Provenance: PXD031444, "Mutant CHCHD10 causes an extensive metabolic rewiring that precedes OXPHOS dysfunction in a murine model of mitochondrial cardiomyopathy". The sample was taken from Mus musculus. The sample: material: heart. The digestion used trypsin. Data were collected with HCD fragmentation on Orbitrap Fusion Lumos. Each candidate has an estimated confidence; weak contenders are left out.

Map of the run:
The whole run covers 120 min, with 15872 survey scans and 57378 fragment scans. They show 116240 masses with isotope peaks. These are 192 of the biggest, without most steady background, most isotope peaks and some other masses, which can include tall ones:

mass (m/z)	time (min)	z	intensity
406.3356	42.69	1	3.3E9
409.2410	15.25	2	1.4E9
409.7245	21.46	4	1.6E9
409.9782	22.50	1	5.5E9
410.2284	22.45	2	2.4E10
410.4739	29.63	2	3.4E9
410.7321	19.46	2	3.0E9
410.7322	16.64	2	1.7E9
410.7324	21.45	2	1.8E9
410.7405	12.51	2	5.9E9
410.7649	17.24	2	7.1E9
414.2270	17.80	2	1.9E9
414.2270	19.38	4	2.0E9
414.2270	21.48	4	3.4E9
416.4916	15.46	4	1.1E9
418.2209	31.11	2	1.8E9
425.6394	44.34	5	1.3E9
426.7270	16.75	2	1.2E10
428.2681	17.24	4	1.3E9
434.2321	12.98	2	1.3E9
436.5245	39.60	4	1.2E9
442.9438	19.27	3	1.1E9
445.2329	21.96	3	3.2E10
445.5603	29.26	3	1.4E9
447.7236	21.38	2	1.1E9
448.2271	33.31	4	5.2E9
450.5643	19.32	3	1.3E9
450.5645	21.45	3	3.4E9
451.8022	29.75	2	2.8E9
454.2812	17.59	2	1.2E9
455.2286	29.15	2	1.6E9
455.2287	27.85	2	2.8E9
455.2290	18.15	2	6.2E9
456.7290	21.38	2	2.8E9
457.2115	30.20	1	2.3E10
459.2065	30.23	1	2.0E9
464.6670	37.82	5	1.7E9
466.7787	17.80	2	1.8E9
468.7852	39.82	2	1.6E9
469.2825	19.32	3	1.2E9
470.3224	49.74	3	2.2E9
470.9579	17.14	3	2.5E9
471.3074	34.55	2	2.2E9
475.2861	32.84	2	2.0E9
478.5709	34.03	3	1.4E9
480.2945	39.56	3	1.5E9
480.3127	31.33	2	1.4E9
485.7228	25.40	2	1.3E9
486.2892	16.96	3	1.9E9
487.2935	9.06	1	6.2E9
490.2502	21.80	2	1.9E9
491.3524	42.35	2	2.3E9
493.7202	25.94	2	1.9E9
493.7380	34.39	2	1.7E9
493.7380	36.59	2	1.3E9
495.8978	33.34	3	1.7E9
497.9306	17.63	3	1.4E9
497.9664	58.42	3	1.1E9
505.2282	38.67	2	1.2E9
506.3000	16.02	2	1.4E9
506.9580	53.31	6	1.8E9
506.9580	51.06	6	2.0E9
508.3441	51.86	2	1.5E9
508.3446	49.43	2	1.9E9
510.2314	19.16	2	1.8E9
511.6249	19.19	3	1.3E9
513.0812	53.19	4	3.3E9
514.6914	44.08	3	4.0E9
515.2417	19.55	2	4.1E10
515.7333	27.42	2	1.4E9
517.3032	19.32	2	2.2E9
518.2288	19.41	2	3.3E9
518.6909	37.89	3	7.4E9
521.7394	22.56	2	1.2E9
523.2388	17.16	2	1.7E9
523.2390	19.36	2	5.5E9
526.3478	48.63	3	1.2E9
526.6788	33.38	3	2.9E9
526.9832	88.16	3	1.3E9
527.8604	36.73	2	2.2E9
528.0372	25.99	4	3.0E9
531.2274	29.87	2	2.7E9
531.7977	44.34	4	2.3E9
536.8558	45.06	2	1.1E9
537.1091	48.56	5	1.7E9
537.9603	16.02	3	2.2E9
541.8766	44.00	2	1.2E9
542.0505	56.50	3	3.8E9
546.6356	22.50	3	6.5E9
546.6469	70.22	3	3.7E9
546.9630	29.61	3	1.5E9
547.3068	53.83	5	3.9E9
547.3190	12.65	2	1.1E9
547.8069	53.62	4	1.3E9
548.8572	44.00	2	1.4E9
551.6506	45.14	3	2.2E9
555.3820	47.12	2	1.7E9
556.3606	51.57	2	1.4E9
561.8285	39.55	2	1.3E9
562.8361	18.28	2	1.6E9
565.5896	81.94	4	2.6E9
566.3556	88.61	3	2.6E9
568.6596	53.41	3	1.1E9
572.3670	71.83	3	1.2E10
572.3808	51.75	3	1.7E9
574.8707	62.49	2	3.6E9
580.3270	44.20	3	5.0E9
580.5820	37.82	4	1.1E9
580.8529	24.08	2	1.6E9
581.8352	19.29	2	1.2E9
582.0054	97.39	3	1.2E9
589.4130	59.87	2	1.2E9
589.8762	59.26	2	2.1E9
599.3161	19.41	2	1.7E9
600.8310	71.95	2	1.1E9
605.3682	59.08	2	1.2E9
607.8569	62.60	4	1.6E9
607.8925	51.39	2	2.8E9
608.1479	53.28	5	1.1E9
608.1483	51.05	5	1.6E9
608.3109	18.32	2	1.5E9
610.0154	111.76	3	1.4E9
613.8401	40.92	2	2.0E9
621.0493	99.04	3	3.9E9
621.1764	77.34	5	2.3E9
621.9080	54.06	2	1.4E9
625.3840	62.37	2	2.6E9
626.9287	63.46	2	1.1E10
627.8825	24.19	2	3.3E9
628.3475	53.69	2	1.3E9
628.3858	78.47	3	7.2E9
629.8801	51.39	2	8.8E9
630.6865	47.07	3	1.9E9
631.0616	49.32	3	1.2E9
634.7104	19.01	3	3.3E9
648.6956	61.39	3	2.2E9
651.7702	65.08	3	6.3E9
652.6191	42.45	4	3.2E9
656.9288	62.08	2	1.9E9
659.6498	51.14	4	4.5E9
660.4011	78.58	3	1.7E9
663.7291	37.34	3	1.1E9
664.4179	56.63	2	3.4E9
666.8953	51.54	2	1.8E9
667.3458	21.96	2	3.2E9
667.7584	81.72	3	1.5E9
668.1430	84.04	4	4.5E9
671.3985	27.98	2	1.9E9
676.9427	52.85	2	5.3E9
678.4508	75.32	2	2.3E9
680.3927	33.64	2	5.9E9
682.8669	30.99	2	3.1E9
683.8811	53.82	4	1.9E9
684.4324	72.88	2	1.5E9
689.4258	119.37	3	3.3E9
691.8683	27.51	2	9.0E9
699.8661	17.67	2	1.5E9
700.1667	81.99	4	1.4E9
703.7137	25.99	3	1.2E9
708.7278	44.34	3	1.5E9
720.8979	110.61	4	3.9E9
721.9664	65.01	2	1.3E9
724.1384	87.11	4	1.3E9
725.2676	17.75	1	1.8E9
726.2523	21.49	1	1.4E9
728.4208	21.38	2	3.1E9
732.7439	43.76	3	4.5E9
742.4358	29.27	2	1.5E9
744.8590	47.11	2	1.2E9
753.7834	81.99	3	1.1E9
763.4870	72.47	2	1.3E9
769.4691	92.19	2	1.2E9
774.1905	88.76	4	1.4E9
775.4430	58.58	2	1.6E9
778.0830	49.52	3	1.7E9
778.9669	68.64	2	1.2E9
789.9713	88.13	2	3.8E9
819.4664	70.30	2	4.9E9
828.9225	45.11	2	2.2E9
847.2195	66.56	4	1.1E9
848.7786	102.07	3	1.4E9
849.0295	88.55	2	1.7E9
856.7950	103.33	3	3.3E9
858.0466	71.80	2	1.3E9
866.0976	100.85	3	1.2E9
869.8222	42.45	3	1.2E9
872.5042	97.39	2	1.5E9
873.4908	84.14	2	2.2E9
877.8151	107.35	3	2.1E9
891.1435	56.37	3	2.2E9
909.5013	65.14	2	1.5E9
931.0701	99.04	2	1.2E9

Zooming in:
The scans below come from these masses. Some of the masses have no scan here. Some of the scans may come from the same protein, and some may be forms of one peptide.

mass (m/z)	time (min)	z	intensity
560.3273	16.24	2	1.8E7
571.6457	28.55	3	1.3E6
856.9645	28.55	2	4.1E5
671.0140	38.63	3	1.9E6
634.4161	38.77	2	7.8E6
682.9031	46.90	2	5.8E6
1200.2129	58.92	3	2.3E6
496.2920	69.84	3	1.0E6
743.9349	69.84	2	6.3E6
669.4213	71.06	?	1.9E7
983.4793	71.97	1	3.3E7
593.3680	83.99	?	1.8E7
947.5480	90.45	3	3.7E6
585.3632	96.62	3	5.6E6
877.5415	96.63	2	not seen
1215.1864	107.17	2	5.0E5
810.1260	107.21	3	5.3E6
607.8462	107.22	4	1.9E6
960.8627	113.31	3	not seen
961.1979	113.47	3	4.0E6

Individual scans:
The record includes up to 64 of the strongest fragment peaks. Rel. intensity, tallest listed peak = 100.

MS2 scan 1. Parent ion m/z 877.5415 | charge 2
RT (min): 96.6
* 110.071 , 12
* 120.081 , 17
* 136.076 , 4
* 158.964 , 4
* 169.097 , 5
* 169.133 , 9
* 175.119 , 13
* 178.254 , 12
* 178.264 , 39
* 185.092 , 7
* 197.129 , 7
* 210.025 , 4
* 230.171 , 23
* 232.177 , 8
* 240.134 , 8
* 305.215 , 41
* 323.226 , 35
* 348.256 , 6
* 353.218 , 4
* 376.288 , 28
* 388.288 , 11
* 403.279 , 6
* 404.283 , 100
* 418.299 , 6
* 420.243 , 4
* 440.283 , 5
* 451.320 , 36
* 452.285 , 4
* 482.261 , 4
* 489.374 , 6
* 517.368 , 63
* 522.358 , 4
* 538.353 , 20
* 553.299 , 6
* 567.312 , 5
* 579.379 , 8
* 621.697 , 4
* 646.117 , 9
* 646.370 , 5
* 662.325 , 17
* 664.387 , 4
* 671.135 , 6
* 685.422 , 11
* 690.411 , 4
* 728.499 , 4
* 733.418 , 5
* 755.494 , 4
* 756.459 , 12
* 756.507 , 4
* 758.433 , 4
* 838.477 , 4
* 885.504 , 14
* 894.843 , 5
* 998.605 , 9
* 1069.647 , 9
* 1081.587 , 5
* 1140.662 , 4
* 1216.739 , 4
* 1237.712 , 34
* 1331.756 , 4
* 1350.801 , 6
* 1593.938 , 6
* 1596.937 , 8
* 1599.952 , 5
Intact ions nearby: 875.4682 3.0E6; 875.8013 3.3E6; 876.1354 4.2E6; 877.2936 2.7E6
Fragment annotation: 451.320 -> y_1 +K[+304.2071]; 538.353 -> y_2 +S; 685.422 -> y_3 +F; 756.459 -> y_4 +A; 885.504 -> y_5 +E; 1140.662 -> y_8 +AAL; 1237.712 -> y_9 +P; 1350.801 -> y_10 +I; 404.283 -> b_1 +[+304.2071]-V; 517.368 -> b_2 +I; 1216.739 -> b_9; 376.288 -> a_1; 489.374 -> a_2; 169.097 -> internal PA; 240.134 -> internal PAA; 353.218 -> internal IPAA; 482.261 -> internal PAALE; 553.299 -> internal PAALEA; 120.081 -> imm F; 305.215 -> intact tag
Ranking:
#1 [+304.2071]-VIPAALEAFSK[+304.2071] - 99%
From: Haloacid dehalogenase-like hydrolase domain-containing 5 (Hdhd5, Q91WM2)

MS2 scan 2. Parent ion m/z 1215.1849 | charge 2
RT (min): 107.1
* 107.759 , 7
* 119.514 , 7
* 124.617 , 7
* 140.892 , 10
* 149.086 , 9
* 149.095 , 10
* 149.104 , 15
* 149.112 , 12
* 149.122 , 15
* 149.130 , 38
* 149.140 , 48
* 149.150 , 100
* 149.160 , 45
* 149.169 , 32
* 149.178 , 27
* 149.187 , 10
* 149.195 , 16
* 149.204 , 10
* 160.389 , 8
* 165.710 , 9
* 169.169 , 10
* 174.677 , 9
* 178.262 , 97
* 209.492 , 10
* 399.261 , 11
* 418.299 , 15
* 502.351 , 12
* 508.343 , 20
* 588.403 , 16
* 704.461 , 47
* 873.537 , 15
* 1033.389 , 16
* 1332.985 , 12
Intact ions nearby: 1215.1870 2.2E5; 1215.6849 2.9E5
Fragment annotation: 508.343 -> y_2 +GK[+304.2071]; 704.461 -> y_4 +PV; 418.299 -> b_1 +[+304.2071]-I; 588.403 -> b_3 +LG; 873.537 -> b_6 +LGD
Ranking:
#1 [+304.2071]-ILGLGDLGC[+57.0215]YGMGIPVGK[+304.2071] isolated at M+1 - 90%
From: NADP-dependent malic enzyme, mitochondrial (Me3, Q8BMF3)

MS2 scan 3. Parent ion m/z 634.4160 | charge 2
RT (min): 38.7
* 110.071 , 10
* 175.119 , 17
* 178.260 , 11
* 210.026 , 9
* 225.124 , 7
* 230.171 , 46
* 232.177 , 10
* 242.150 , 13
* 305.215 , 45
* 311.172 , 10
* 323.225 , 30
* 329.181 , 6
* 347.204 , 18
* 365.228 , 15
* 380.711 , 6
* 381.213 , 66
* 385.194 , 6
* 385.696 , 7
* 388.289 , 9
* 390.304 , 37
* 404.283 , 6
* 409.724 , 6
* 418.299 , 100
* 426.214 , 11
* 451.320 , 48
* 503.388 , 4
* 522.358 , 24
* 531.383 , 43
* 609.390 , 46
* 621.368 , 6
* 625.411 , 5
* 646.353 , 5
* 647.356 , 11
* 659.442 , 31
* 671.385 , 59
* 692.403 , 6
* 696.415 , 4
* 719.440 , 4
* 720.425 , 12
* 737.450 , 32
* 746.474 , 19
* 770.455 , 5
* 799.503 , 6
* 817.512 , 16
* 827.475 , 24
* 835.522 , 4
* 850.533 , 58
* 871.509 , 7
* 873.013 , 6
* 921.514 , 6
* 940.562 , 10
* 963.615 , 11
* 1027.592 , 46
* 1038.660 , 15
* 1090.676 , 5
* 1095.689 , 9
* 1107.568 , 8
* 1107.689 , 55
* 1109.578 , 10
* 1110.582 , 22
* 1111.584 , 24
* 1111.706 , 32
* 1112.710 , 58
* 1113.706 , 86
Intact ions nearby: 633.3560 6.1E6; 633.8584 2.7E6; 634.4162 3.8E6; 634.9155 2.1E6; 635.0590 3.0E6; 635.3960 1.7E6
Fragment annotation: -
Ranking: unidentified

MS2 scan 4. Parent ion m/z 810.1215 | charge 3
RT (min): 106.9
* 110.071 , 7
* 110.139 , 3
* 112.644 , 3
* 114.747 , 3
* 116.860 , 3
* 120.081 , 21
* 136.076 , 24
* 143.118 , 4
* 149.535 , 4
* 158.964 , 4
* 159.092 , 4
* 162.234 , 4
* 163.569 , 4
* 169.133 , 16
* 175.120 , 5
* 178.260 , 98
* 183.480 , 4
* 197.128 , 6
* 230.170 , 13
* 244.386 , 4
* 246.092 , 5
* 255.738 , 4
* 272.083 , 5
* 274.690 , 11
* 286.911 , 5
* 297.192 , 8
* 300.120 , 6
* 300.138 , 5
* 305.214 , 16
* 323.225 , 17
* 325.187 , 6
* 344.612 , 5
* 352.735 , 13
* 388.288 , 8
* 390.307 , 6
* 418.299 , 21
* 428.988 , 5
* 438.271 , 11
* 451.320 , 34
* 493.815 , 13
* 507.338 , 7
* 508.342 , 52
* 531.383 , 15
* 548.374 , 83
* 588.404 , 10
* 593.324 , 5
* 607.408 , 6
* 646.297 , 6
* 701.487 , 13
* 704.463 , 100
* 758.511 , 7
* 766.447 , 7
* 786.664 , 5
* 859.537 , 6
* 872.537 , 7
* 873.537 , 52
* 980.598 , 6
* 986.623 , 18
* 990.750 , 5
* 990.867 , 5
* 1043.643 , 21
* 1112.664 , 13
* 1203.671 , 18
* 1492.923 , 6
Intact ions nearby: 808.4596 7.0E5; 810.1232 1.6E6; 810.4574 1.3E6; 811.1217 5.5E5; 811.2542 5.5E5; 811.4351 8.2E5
Fragment annotation: 451.320 -> y_1 +K[+304.2071]; 508.342 -> y_2 +G; 607.408 -> y_3 +V; 704.463 -> y_4 +P; 352.735 -> y_4++; 418.299 -> b_1 +[+304.2071]-I; 531.383 -> b_2 +L; 588.404 -> b_3 +G; 701.487 -> b_4 +L; 758.511 -> b_5 +G; 873.537 -> b_6 +D; 986.623 -> b_7 +L; 1043.643 -> b_8 +G; 1203.671 -> b_9 +C[+57.0215]; 390.307 -> a_1; 169.133 -> internal PV-CO; 197.128 -> internal PV; 246.092 -> internal GMG; 136.076 -> imm Y; 305.214 -> intact tag
Ranking:
#1 [+304.2071]-ILGLGDLGC[+57.0215]YGMGIPVGK[+304.2071] - 90%
From: NADP-dependent malic enzyme, mitochondrial (Me3, Q8BMF3)

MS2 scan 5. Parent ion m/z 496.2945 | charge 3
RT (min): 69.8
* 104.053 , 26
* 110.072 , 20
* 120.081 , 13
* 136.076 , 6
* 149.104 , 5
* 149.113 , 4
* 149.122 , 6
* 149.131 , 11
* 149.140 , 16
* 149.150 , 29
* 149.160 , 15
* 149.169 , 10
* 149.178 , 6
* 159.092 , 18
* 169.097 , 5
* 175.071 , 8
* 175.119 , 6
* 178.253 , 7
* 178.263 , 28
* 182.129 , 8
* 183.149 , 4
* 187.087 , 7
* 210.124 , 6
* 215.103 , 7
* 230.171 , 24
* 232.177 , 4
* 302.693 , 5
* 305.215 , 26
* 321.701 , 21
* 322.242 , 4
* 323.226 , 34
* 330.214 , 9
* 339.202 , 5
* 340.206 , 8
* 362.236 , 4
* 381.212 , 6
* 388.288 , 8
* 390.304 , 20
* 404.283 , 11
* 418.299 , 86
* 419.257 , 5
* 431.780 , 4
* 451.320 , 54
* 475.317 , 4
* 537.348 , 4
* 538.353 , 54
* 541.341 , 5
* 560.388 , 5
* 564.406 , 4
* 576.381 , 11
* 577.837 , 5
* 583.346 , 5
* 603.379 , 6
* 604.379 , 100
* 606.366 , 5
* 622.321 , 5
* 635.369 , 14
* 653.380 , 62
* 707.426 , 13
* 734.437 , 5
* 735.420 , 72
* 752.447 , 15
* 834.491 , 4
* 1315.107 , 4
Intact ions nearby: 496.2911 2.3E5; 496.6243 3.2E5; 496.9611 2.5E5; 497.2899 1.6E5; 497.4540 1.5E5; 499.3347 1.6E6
Fragment annotation: 451.320 -> y_1 +K[+304.2071]; 538.353 -> y_2 +S; 653.380 -> y_3 +D; 752.447 -> y_4 +V; 418.299 -> b_1 +[+304.2071]-I; 604.379 -> b_2 +W; 735.420 -> b_3 +M; 834.491 -> b_4 +V; 635.369 -> y_3-H2O; 734.437 -> y_4-H2O; 390.304 -> a_1; 576.381 -> a_2; 707.426 -> a_3; 215.103 -> internal VD; 104.053 -> imm M; 159.092 -> imm W; 305.215 -> intact tag
Ranking:
#1 [+304.2071]-IWMVDSK[+304.2071] - 99%
From: NADP-dependent malic enzyme, mitochondrial (Me3, Q8BMF3)

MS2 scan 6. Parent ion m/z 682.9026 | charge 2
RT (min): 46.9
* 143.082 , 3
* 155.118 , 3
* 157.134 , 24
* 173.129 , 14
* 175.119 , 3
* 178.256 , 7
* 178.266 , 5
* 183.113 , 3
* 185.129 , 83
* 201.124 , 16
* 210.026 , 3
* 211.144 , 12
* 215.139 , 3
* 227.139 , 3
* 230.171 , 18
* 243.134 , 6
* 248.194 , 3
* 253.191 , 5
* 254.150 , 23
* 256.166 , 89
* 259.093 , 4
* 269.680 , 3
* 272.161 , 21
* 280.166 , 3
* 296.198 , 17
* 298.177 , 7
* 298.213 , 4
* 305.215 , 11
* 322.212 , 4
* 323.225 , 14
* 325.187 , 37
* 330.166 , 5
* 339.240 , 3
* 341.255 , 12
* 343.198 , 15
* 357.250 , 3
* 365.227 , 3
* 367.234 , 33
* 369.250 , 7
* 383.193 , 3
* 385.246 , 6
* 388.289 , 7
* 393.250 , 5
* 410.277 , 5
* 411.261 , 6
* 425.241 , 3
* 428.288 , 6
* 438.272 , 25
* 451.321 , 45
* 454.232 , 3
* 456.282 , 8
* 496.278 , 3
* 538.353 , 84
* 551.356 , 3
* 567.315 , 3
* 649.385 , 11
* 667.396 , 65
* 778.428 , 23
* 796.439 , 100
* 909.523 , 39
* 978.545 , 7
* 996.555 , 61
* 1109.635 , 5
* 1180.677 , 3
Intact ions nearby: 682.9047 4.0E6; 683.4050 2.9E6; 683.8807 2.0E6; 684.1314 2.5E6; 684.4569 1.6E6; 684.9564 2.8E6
Fragment annotation: 451.321 -> y_1 +K[+304.2071]; 538.353 -> y_2 +S; 667.396 -> y_3 +E; 796.439 -> y_4 +E; 909.523 -> y_5 +I; 996.555 -> y_6 +S; 1109.635 -> y_7 +L; 1180.677 -> y_8 +A; 185.129 -> b_2 +LA; 256.166 -> b_3 +A; 369.250 -> b_4 +L; 456.282 -> b_5 +S; 649.385 -> y_3-H2O; 778.428 -> y_4-H2O; 978.545 -> y_6-H2O; 438.272 -> b_5-H2O; 551.356 -> b_6-H2O; 157.134 -> a_2; 341.255 -> a_4; 428.288 -> a_5; 143.082 -> internal AA; 173.129 -> internal LS-CO; 183.113 -> internal LS-H2O; 201.124 -> internal LS; 215.139 -> internal IE-CO; 243.134 -> internal IE; 254.150 -> internal ALS-H2O; 259.093 -> internal EE; 272.161 -> internal ALS; 330.166 -> internal SIE; 343.198 -> internal AALS; 385.246 -> internal ALSI; 305.215 -> intact tag
Ranking:
#1 LAALSIEESK[+304.2071] - 99%
From: Laminin subunit alpha-4 (Lama4, P97927)

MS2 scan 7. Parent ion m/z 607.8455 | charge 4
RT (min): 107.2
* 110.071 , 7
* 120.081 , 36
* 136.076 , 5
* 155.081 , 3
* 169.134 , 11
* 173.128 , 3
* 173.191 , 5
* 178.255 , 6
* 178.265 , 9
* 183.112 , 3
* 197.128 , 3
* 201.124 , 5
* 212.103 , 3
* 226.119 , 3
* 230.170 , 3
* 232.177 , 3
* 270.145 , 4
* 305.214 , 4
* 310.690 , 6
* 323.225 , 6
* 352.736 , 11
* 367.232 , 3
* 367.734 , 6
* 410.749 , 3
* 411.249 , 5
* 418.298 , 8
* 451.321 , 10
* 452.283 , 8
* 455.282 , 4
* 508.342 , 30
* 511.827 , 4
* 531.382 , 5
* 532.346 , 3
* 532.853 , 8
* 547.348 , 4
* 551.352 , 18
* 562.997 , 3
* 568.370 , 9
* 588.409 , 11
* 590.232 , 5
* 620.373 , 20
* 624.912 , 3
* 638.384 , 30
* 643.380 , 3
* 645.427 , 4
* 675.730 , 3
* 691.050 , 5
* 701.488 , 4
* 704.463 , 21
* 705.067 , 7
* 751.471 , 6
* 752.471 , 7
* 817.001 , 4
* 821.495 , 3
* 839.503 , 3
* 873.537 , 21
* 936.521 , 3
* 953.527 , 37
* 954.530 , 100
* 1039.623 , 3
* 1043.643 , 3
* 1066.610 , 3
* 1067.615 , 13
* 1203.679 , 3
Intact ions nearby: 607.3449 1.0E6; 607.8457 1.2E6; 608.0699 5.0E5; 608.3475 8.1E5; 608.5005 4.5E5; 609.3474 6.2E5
The same neutral mass as scan 4, at another charge and at about the same time. Shared peaks include that scan's b_4, b_6, b_8, b_9, y_1, y_2, y_4 and y_4++.
Fragment annotation: 451.321 -> y_1 +K[+304.2071]; 508.342 -> y_2 +G; 704.463 -> y_4 +PV; 352.736 -> y_4++; 418.298 -> b_1 +[+304.2071]-I; 531.382 -> b_2 +L; 588.409 -> b_3 +G; 701.488 -> b_4 +L; 873.537 -> b_6 +GD; 1043.643 -> b_8 +LG; 1203.679 -> b_9 +C[+57.0215]; 367.232 -> internal GIPV; 136.076 -> imm Y; 305.214 -> intact tag
Ranking:
#1 [+304.2071]-ILGLGDLGC[+57.0215]YGMGIPVGK[+304.2071] - 99%
From: NADP-dependent malic enzyme, mitochondrial (Me3, Q8BMF3)

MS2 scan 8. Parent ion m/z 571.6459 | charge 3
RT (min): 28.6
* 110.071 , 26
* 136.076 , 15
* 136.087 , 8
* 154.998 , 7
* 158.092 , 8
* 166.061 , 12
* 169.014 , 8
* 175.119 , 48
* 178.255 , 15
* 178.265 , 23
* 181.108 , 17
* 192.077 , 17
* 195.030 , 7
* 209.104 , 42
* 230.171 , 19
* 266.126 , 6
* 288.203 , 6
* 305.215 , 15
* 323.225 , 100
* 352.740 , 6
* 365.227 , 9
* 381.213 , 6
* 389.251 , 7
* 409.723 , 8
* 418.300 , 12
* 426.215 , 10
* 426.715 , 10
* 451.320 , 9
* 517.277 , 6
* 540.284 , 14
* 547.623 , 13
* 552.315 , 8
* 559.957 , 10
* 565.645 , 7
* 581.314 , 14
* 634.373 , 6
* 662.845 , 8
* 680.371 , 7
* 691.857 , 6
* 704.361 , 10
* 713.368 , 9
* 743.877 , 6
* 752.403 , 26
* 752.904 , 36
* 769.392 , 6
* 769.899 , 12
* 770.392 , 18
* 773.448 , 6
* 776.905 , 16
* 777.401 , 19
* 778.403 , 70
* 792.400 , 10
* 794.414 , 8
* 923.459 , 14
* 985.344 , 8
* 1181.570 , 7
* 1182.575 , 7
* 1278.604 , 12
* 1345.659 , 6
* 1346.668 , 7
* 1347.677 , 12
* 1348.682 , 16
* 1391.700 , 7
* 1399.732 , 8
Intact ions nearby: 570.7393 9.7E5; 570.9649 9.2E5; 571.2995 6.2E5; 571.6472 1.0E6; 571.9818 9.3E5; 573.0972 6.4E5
Fragment annotation: 175.119 -> y_1 +R; 288.203 -> y_2 +L; 389.251 -> y_3 +T; 552.315 -> y_4 +Y; 680.371 -> y_5 +Q; 794.414 -> y_6 +N; 923.459 -> y_7 +E; 540.284 -> y_8++ +R; 418.300 -> b_1 +[+304.2071]-L; 634.373 -> b_3 +SE; 581.314 -> b_7++; 662.845 -> b_8++ +Y; 713.368 -> b_9++ +T; 158.092 -> y_1-NH3; 1278.604 -> y_10-NH3; 773.448 -> b_4-NH3; 704.361 -> b_9-H2O++; 565.645 -> precursor-H2O+++; 136.076 -> imm Y; 305.215 -> intact tag
Ranking:
#1 [+304.2071]-LSERENQYTLR - 99%
From: Laminin subunit alpha-4 (Lama4, P97927)

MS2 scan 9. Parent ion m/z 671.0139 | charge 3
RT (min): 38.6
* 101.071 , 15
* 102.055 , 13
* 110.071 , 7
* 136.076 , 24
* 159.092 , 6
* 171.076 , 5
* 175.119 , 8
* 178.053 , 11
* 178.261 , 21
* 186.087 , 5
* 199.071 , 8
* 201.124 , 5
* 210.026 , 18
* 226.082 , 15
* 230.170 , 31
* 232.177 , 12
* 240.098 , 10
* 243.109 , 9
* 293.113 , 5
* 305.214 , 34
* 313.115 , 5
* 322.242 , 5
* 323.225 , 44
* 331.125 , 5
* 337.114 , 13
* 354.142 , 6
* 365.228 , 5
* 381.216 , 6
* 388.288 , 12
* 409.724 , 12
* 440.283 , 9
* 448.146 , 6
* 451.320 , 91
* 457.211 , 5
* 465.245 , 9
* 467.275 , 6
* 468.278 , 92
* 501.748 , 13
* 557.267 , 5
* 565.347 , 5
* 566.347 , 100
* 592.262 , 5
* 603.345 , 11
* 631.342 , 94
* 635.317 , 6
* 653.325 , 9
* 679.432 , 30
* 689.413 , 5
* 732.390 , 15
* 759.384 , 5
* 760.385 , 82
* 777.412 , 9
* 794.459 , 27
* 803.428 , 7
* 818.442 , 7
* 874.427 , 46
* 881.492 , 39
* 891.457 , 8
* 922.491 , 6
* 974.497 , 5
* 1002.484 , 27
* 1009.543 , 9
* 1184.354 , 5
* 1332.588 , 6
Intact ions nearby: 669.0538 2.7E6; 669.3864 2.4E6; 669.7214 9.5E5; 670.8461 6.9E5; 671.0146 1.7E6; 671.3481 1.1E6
Fragment annotation: 451.320 -> y_1 +K[+304.2071]; 566.347 -> y_2 +D; 679.432 -> y_3 +L; 794.459 -> y_4 +D; 881.492 -> y_5 +S; 1009.543 -> y_6 +Q; 468.278 -> b_1 +[+304.2071]-Y; 631.342 -> b_2 +Y; 760.385 -> b_3 +E; 874.427 -> b_4 +N; 1002.484 -> b_5 +Q; 440.283 -> a_1; 603.345 -> a_2; 732.390 -> a_3; 974.497 -> a_5; 243.109 -> internal NQ; 293.113 -> internal YE; 313.115 -> internal QSD-H2O; 331.125 -> internal QSD; 101.071 -> imm Q; 102.055 -> imm E; 136.076 -> imm Y; 305.214 -> intact tag
Ranking:
#1 [+304.2071]-YYENQQSDLDK[+304.2071] - 99%
From: NADP-dependent malic enzyme, mitochondrial (Me3, Q8BMF3)

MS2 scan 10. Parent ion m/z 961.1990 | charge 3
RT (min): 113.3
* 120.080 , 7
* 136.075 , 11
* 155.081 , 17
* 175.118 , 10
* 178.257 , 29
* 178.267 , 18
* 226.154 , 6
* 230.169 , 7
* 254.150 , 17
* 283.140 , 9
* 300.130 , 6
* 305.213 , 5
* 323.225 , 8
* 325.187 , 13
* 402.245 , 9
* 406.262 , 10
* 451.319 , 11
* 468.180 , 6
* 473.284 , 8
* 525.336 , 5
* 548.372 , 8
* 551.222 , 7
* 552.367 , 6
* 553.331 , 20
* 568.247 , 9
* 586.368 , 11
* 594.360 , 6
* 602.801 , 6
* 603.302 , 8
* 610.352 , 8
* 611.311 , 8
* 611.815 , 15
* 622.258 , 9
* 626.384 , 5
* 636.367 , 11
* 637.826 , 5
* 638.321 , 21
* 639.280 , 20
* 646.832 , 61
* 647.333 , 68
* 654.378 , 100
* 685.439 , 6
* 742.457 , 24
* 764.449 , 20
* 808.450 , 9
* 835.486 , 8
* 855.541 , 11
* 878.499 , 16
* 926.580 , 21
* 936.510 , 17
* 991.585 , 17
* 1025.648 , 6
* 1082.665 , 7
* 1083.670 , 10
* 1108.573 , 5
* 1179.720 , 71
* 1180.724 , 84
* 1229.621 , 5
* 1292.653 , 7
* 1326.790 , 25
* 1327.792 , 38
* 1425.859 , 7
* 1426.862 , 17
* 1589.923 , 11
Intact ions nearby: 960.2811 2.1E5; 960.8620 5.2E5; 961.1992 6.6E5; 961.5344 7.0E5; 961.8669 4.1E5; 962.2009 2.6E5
Fragment annotation: 175.118 -> y_1 +R; 402.245 -> y_4 +GGI; 473.284 -> y_5 +A; 586.368 -> y_6 +I; 685.439 -> y_7 +V; 742.457 -> y_8 +G; 855.541 -> y_9 +L; 926.580 -> y_10 +A; 1025.648 -> y_11 +V; 1082.665 -> y_12 +G; 1179.720 -> y_13 +P; 1326.790 -> y_14 +F; 1425.859 -> y_15 +V; 406.262 -> b_1 +[+304.2071]-T; 553.331 -> b_2 +F; 654.378 -> b_3 +T; 808.450 -> b_5 +PG; 936.510 -> b_6 +Q; 1292.653 -> b_10; 636.367 -> b_3-H2O; 525.336 -> a_2; 626.384 -> a_3; 254.150 -> internal PGV; 283.140 -> internal PGQ; 300.130 -> internal QGN; 325.187 -> internal PGVA; 568.247 -> internal PGQGNN; 120.080 -> imm F; 136.075 -> imm Y; 305.213 -> intact tag; 1083.670 -> y_12 isotope; 1180.724 -> y_13 isotope; 1327.792 -> y_14 isotope; 1426.862 -> y_15 isotope
Ranking:
#1 [+304.2071]-TFTPGQGNNAYVFPGVALGVIAGGIR isolated at M+1 - 99%
From: NADP-dependent malic enzyme, mitochondrial (Me3, Q8BMF3)

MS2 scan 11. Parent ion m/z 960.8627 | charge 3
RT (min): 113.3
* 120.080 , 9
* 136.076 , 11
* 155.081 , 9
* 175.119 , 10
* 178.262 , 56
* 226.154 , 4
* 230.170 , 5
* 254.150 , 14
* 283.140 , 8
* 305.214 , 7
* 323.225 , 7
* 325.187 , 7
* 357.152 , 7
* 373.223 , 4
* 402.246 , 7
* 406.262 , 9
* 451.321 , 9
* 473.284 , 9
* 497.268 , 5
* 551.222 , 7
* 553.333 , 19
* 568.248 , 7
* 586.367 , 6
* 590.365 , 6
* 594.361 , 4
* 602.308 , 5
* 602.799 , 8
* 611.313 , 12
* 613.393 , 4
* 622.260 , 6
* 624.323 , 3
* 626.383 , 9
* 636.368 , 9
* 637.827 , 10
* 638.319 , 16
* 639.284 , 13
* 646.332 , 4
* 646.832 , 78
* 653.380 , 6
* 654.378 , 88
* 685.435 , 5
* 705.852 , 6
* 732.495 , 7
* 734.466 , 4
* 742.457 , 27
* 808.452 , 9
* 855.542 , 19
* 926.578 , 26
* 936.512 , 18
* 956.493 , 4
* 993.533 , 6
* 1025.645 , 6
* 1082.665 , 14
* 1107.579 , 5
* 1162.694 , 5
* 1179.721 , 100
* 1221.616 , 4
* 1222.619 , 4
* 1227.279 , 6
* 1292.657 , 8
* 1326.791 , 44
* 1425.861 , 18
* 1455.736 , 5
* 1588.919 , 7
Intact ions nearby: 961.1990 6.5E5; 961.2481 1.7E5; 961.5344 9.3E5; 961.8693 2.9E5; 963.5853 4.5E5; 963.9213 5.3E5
Fragment annotation: 175.119 -> y_1 +R; 402.246 -> y_4 +GGI; 473.284 -> y_5 +A; 586.367 -> y_6 +I; 685.435 -> y_7 +V; 742.457 -> y_8 +G; 855.542 -> y_9 +L; 926.578 -> y_10 +A; 1025.645 -> y_11 +V; 1082.665 -> y_12 +G; 1179.721 -> y_13 +P; 590.365 -> y_13++; 1326.791 -> y_14 +F; 1425.861 -> y_15 +V; 1588.919 -> y_16 +Y; 406.262 -> b_1 +[+304.2071]-T; 553.333 -> b_2 +F; 654.378 -> b_3 +T; 808.452 -> b_5 +PG; 936.512 -> b_6 +Q; 993.533 -> b_7 +G; 1107.579 -> b_8 +N; 1221.616 -> b_9 +N; 1292.657 -> b_10 +A; 1162.694 -> y_13-NH3; 636.368 -> b_3-H2O; 626.383 -> a_3; 155.081 -> internal PG; 254.150 -> internal PGV; 283.140 -> internal PGQ; 325.187 -> internal PGVA; 357.152 -> internal GQGN; 568.248 -> internal PGQGNN; 120.080 -> imm F; 136.076 -> imm Y; 305.214 -> intact tag; 1222.619 -> b_9 isotope
Ranking:
#1 [+304.2071]-TFTPGQGNNAYVFPGVALGVIAGGIR - 99%
From: NADP-dependent malic enzyme, mitochondrial (Me3, Q8BMF3)

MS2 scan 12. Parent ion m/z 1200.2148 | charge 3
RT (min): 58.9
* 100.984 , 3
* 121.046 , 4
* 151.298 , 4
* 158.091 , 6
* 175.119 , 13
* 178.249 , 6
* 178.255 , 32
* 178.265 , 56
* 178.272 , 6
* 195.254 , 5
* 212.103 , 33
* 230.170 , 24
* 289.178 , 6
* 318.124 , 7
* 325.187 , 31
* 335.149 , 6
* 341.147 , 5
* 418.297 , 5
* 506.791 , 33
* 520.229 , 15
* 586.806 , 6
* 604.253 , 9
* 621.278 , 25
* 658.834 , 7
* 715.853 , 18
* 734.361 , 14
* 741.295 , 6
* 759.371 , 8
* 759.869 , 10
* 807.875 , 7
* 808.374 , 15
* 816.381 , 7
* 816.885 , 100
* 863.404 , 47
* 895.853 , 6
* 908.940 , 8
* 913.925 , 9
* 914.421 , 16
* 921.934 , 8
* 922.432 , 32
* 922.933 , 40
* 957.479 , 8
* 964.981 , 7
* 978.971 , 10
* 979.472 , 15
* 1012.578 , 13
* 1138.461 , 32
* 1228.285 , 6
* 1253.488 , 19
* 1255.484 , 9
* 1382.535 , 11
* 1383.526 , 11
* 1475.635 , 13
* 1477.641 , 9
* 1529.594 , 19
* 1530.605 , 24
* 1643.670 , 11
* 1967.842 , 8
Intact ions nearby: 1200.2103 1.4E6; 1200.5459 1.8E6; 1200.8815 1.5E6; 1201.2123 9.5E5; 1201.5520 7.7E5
Fragment annotation: 175.119 -> y_1 +R; 335.149 -> y_2 +C[+57.0215]; 520.229 -> y_4 +GQ; 621.278 -> y_5 +T; 734.361 -> y_6 +I; 863.404 -> y_7 +E; 1138.461 -> y_9 +C[+57.0215]D; 1253.488 -> y_10 +D; 1382.535 -> y_11 +E; 1529.594 -> y_12 +F; 1012.578 -> b_3 +[+304.2071]-K[+304.2071]C[+57.0215]D; 506.791 -> b_3++; 586.806 -> b_4++ +C[+57.0215]; 658.834 -> b_6++ +SG; 715.853 -> b_7++ +N; 759.371 -> b_8++ +S; 816.885 -> b_9++ +D; 922.432 -> b_11++ +PN; 978.971 -> b_12++ +L; 158.091 -> y_1-NH3; 318.124 -> y_2-NH3; 604.253 -> y_5-NH3; 807.875 -> b_9-H2O++; 808.374 -> b_9-NH3++; 913.925 -> b_11-NH3++; 212.103 -> internal PN; 325.187 -> internal PNL; 759.869 -> b_8++ isotope; 914.421 -> b_11-NH3++ isotope; 922.933 -> b_11++ isotope; 979.472 -> b_12++ isotope; 1530.605 -> y_12 isotope
Ranking:
#1 [+304.2071]-K[+304.2071]C[+57.0215]DC[+57.0215]SGNSDPNLIFEDC[+57.0215]DEITGQC[+57.0215]R - 99%
From: Laminin subunit alpha-4 (Lama4, P97927)

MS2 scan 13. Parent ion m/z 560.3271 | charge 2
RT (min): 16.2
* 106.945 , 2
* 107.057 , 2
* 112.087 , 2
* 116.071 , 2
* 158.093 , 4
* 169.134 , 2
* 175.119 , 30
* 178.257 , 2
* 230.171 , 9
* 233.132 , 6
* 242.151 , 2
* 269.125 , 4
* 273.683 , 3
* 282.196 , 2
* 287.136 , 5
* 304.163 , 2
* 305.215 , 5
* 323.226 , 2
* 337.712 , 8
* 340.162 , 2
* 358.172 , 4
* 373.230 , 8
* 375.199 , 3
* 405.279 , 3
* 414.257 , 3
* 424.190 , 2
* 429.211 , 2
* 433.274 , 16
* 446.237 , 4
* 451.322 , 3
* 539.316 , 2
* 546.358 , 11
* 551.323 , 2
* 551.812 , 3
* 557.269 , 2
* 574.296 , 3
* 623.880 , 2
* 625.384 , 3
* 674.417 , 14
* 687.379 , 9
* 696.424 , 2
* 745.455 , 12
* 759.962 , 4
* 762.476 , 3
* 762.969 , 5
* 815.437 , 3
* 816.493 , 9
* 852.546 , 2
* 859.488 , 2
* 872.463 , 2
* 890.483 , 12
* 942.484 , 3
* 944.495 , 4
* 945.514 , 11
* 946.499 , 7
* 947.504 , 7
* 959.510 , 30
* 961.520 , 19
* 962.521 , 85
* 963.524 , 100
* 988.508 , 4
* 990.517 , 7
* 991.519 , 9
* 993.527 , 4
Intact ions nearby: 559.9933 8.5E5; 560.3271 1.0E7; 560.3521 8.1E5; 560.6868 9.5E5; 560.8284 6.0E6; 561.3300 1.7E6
Fragment annotation: 175.119 -> y_1 +R; 304.163 -> y_2 +E; 375.199 -> y_3 +A; 446.237 -> y_4 +A; 574.296 -> y_5 +Q; 687.379 -> y_6 +L; 433.274 -> b_1 +[+304.2071]-Q; 546.358 -> b_2 +L; 674.417 -> b_3 +Q; 745.455 -> b_4 +A; 816.493 -> b_5 +A; 158.093 -> y_1-NH3; 287.136 -> y_2-NH3; 358.172 -> y_3-NH3; 429.211 -> y_4-NH3; 557.269 -> y_5-NH3; 405.279 -> a_1; 551.323 -> precursor-H2O++; 551.812 -> precursor-NH3++; 112.087 -> imm R-NH3; 305.215 -> intact tag
Ranking:
#1 [+304.2071]-QLQAAER - 99%
From: Laminin subunit alpha-4 (Lama4, P97927)

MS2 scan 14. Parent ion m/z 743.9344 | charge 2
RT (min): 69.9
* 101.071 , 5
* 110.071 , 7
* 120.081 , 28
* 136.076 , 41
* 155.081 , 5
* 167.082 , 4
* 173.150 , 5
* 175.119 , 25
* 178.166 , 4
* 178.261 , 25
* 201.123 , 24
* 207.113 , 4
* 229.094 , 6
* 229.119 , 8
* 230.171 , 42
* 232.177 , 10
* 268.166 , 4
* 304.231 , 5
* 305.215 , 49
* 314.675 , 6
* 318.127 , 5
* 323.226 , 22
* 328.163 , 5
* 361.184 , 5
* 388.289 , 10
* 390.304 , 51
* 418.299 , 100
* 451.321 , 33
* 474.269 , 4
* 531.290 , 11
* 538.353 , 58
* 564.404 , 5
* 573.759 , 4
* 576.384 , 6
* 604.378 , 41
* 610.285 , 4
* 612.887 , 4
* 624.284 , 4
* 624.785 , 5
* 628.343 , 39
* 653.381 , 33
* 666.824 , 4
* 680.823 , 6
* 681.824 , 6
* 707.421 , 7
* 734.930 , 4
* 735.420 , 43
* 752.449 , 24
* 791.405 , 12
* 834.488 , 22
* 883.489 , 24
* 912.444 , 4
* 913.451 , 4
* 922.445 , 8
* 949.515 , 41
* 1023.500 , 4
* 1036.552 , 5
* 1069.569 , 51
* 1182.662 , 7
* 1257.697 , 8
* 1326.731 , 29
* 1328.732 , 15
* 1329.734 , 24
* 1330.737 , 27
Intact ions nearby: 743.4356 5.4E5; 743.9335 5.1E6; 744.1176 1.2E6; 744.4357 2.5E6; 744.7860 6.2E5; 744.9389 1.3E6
The same neutral mass as scan 5, at another charge and at about the same time. Shared peaks include that scan's b_1, b_2, b_3, b_4, y_1, y_2, y_3 and y_4.
Fragment annotation: 451.321 -> y_1 +K[+304.2071]; 538.353 -> y_2 +S; 653.381 -> y_3 +D; 752.449 -> y_4 +V; 883.489 -> y_5 +M; 1069.569 -> y_6 +W; 418.299 -> b_1 +[+304.2071]-I; 604.378 -> b_2 +W; 735.420 -> b_3 +M; 834.488 -> b_4 +V; 949.515 -> b_5 +D; 1036.552 -> b_6 +S; 390.304 -> a_1; 576.384 -> a_2; 707.421 -> a_3; 734.930 -> precursor-H2O++; 318.127 -> internal WM; 305.215 -> intact tag
Ranking:
#1 [+304.2071]-IWMVDSK[+304.2071] - 99%
From: NADP-dependent malic enzyme, mitochondrial (Me3, Q8BMF3)

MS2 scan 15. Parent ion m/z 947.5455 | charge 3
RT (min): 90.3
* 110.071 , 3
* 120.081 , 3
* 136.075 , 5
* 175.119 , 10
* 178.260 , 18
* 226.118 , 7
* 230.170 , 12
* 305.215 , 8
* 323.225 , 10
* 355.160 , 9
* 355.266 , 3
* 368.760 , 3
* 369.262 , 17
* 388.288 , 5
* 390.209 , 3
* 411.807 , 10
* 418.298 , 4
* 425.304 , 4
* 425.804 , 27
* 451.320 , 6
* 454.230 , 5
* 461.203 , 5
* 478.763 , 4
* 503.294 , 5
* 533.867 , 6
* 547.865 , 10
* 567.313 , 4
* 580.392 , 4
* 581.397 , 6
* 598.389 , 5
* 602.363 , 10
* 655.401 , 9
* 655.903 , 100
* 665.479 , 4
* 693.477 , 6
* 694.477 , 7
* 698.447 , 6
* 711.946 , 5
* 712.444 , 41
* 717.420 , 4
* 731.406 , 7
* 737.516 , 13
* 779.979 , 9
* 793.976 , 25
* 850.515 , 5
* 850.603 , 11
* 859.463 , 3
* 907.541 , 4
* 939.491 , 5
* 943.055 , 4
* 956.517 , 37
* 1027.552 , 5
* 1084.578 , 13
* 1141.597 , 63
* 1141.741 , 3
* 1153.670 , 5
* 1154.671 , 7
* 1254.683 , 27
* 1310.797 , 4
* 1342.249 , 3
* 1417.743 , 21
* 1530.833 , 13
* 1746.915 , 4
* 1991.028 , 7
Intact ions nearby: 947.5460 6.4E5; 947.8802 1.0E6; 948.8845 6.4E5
Fragment annotation: 175.119 -> y_1 +R; 390.209 -> y_3 +QS; 503.294 -> y_4 +L; 602.363 -> y_5 +V; 731.406 -> y_6 +E; 859.463 -> y_7 +Q; 956.517 -> y_8 +P; 478.763 -> y_8++; 1027.552 -> y_9 +A; 1084.578 -> y_10 +G; 1141.597 -> y_11 +G; 1254.683 -> y_12 +I; 1417.743 -> y_13 +Y; 1530.833 -> y_14 +I; 1746.915 -> y_16 +TD; 1991.028 -> y_18 +PF; 737.516 -> b_1 +[+304.2071]-K[+304.2071]; 369.262 -> b_1++; 850.603 -> b_2 +I; 425.804 -> b_2++; 547.865 -> b_4++ +PF; 598.389 -> b_5++ +T; 1310.797 -> b_6 +D; 655.903 -> b_6++; 712.444 -> b_7++ +I; 793.976 -> b_8++ +Y; 850.515 -> b_9++ +I; 907.541 -> b_11++ +GG; 943.055 -> b_12++ +A; 939.491 -> y_8-NH3; 226.118 -> internal PQ; 355.160 -> internal PQE; 454.230 -> internal PQEV; 461.203 -> internal PFTD; 567.313 -> internal PQEVL; 120.081 -> imm F; 136.075 -> imm Y; 305.215 -> intact tag
Ranking:
#1 [+304.2071]-K[+304.2071]IPFTDIYIGGAPQEVLQSR - 99%
From: Laminin subunit alpha-4 (Lama4, P97927)

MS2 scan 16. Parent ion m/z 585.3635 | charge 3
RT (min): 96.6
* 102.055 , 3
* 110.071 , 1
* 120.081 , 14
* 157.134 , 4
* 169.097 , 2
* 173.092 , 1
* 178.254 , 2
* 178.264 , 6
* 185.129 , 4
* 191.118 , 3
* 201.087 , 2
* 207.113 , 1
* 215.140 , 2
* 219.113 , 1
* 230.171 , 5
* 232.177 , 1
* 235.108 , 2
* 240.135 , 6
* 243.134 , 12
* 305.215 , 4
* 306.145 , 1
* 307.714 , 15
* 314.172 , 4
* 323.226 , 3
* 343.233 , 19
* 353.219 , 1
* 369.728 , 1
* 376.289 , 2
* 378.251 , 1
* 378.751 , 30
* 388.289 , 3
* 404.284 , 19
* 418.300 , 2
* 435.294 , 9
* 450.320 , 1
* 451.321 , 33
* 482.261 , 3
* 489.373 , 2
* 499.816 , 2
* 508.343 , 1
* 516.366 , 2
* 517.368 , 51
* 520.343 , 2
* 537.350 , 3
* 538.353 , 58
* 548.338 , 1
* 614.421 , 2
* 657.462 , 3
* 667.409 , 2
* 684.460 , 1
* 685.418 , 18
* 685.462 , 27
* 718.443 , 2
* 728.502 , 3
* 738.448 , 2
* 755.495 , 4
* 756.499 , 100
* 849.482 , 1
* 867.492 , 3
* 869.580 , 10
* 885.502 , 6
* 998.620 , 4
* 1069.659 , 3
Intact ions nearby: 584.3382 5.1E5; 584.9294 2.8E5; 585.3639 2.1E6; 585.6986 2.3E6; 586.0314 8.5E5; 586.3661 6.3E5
Same neutral mass as scan 1, in a different charge state and at about the same time. Shared peaks include scan 1's b_1, b_2, y_1, y_2, y_3 and y_5.
Fragment annotation: 451.321 -> y_1 +K[+304.2071]; 538.353 -> y_2 +S; 685.418 -> y_3 +F; 885.502 -> y_5 +EA; 404.284 -> b_1 +[+304.2071]-V; 517.368 -> b_2 +I; 614.421 -> b_3 +P; 685.462 -> b_4 +A; 756.499 -> b_5 +A; 869.580 -> b_6 +L; 998.620 -> b_7 +E; 1069.659 -> b_8 +A; 520.343 -> y_2-H2O; 667.409 -> y_3-H2O; 738.448 -> y_4-H2O; 369.728 -> y_4-H2O++; 867.492 -> y_5-H2O; 376.289 -> a_1; 489.373 -> a_2; 657.462 -> a_4; 728.502 -> a_5; 157.134 -> internal AL-CO; 169.097 -> internal PA; 173.092 -> internal EA-CO; 185.129 -> internal AL; 191.118 -> internal AF-CO; 201.087 -> internal EA; 207.113 -> internal FS-CO; 215.140 -> internal LE-CO; 219.113 -> internal AF; 235.108 -> internal FS; 240.135 -> internal PAA; 243.134 -> internal LE; 306.145 -> internal AFS; 314.172 -> internal ALE; 353.219 -> internal IPAA; 482.261 -> internal PAALE; 102.055 -> imm E; 120.081 -> imm F; 305.215 -> intact tag
Ranking:
#1 [+304.2071]-VIPAALEAFSK[+304.2071] - 99%
From: Haloacid dehalogenase-like hydrolase domain-containing 5 (Hdhd5, Q91WM2)

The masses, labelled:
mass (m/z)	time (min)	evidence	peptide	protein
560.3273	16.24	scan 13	[+304.2071]-QLQAAER	Lama4
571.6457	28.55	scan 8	[+304.2071]-LSERENQYTLR	Lama4
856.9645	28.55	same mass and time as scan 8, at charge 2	[+304.2071]-LSERENQYTLR	Lama4
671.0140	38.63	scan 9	[+304.2071]-YYENQQSDLDK[+304.2071]	Me3
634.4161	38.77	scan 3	no label	-
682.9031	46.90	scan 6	LAALSIEESK[+304.2071]	Lama4
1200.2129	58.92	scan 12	[+304.2071]-K[+304.2071]C[+57.0215]DC[+57.0215]SGNSDPNLIFEDC[+57.0215]DEITGQC[+57.0215]R	Lama4
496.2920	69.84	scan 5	[+304.2071]-IWMVDSK[+304.2071]	Me3
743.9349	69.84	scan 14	[+304.2071]-IWMVDSK[+304.2071]	Me3
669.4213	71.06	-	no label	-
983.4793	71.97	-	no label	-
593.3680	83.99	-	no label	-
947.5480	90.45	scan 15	[+304.2071]-K[+304.2071]IPFTDIYIGGAPQEVLQSR	Lama4
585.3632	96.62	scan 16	[+304.2071]-VIPAALEAFSK[+304.2071]	Hdhd5
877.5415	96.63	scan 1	[+304.2071]-VIPAALEAFSK[+304.2071]	Hdhd5
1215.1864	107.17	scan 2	[+304.2071]-ILGLGDLGC[+57.0215]YGMGIPVGK[+304.2071] isolated at M+1	Me3
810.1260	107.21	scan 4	[+304.2071]-ILGLGDLGC[+57.0215]YGMGIPVGK[+304.2071]	Me3
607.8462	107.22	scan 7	[+304.2071]-ILGLGDLGC[+57.0215]YGMGIPVGK[+304.2071]	Me3
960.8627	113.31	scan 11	[+304.2071]-TFTPGQGNNAYVFPGVALGVIAGGIR	Me3
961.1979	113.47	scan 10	[+304.2071]-TFTPGQGNNAYVFPGVALGVIAGGIR isolated at M+1	Me3

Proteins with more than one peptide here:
- Scans 2, 4, 5, 7, 9, 10, 11 and 14: 4 peptides of NADP-dependent malic enzyme, mitochondrial (Me3, Q8BMF3). These scans cover residues 96-106, 191-208, 366-372 and 481-506 of its 604 residues.
- Scans 6, 8, 12, 13 and 15: 5 peptides of Laminin subunit alpha-4 (Lama4, P97927). These scans cover residues 186-210, 279-288, 318-328, 711-717 and 1162-1181 of its 1816 residues.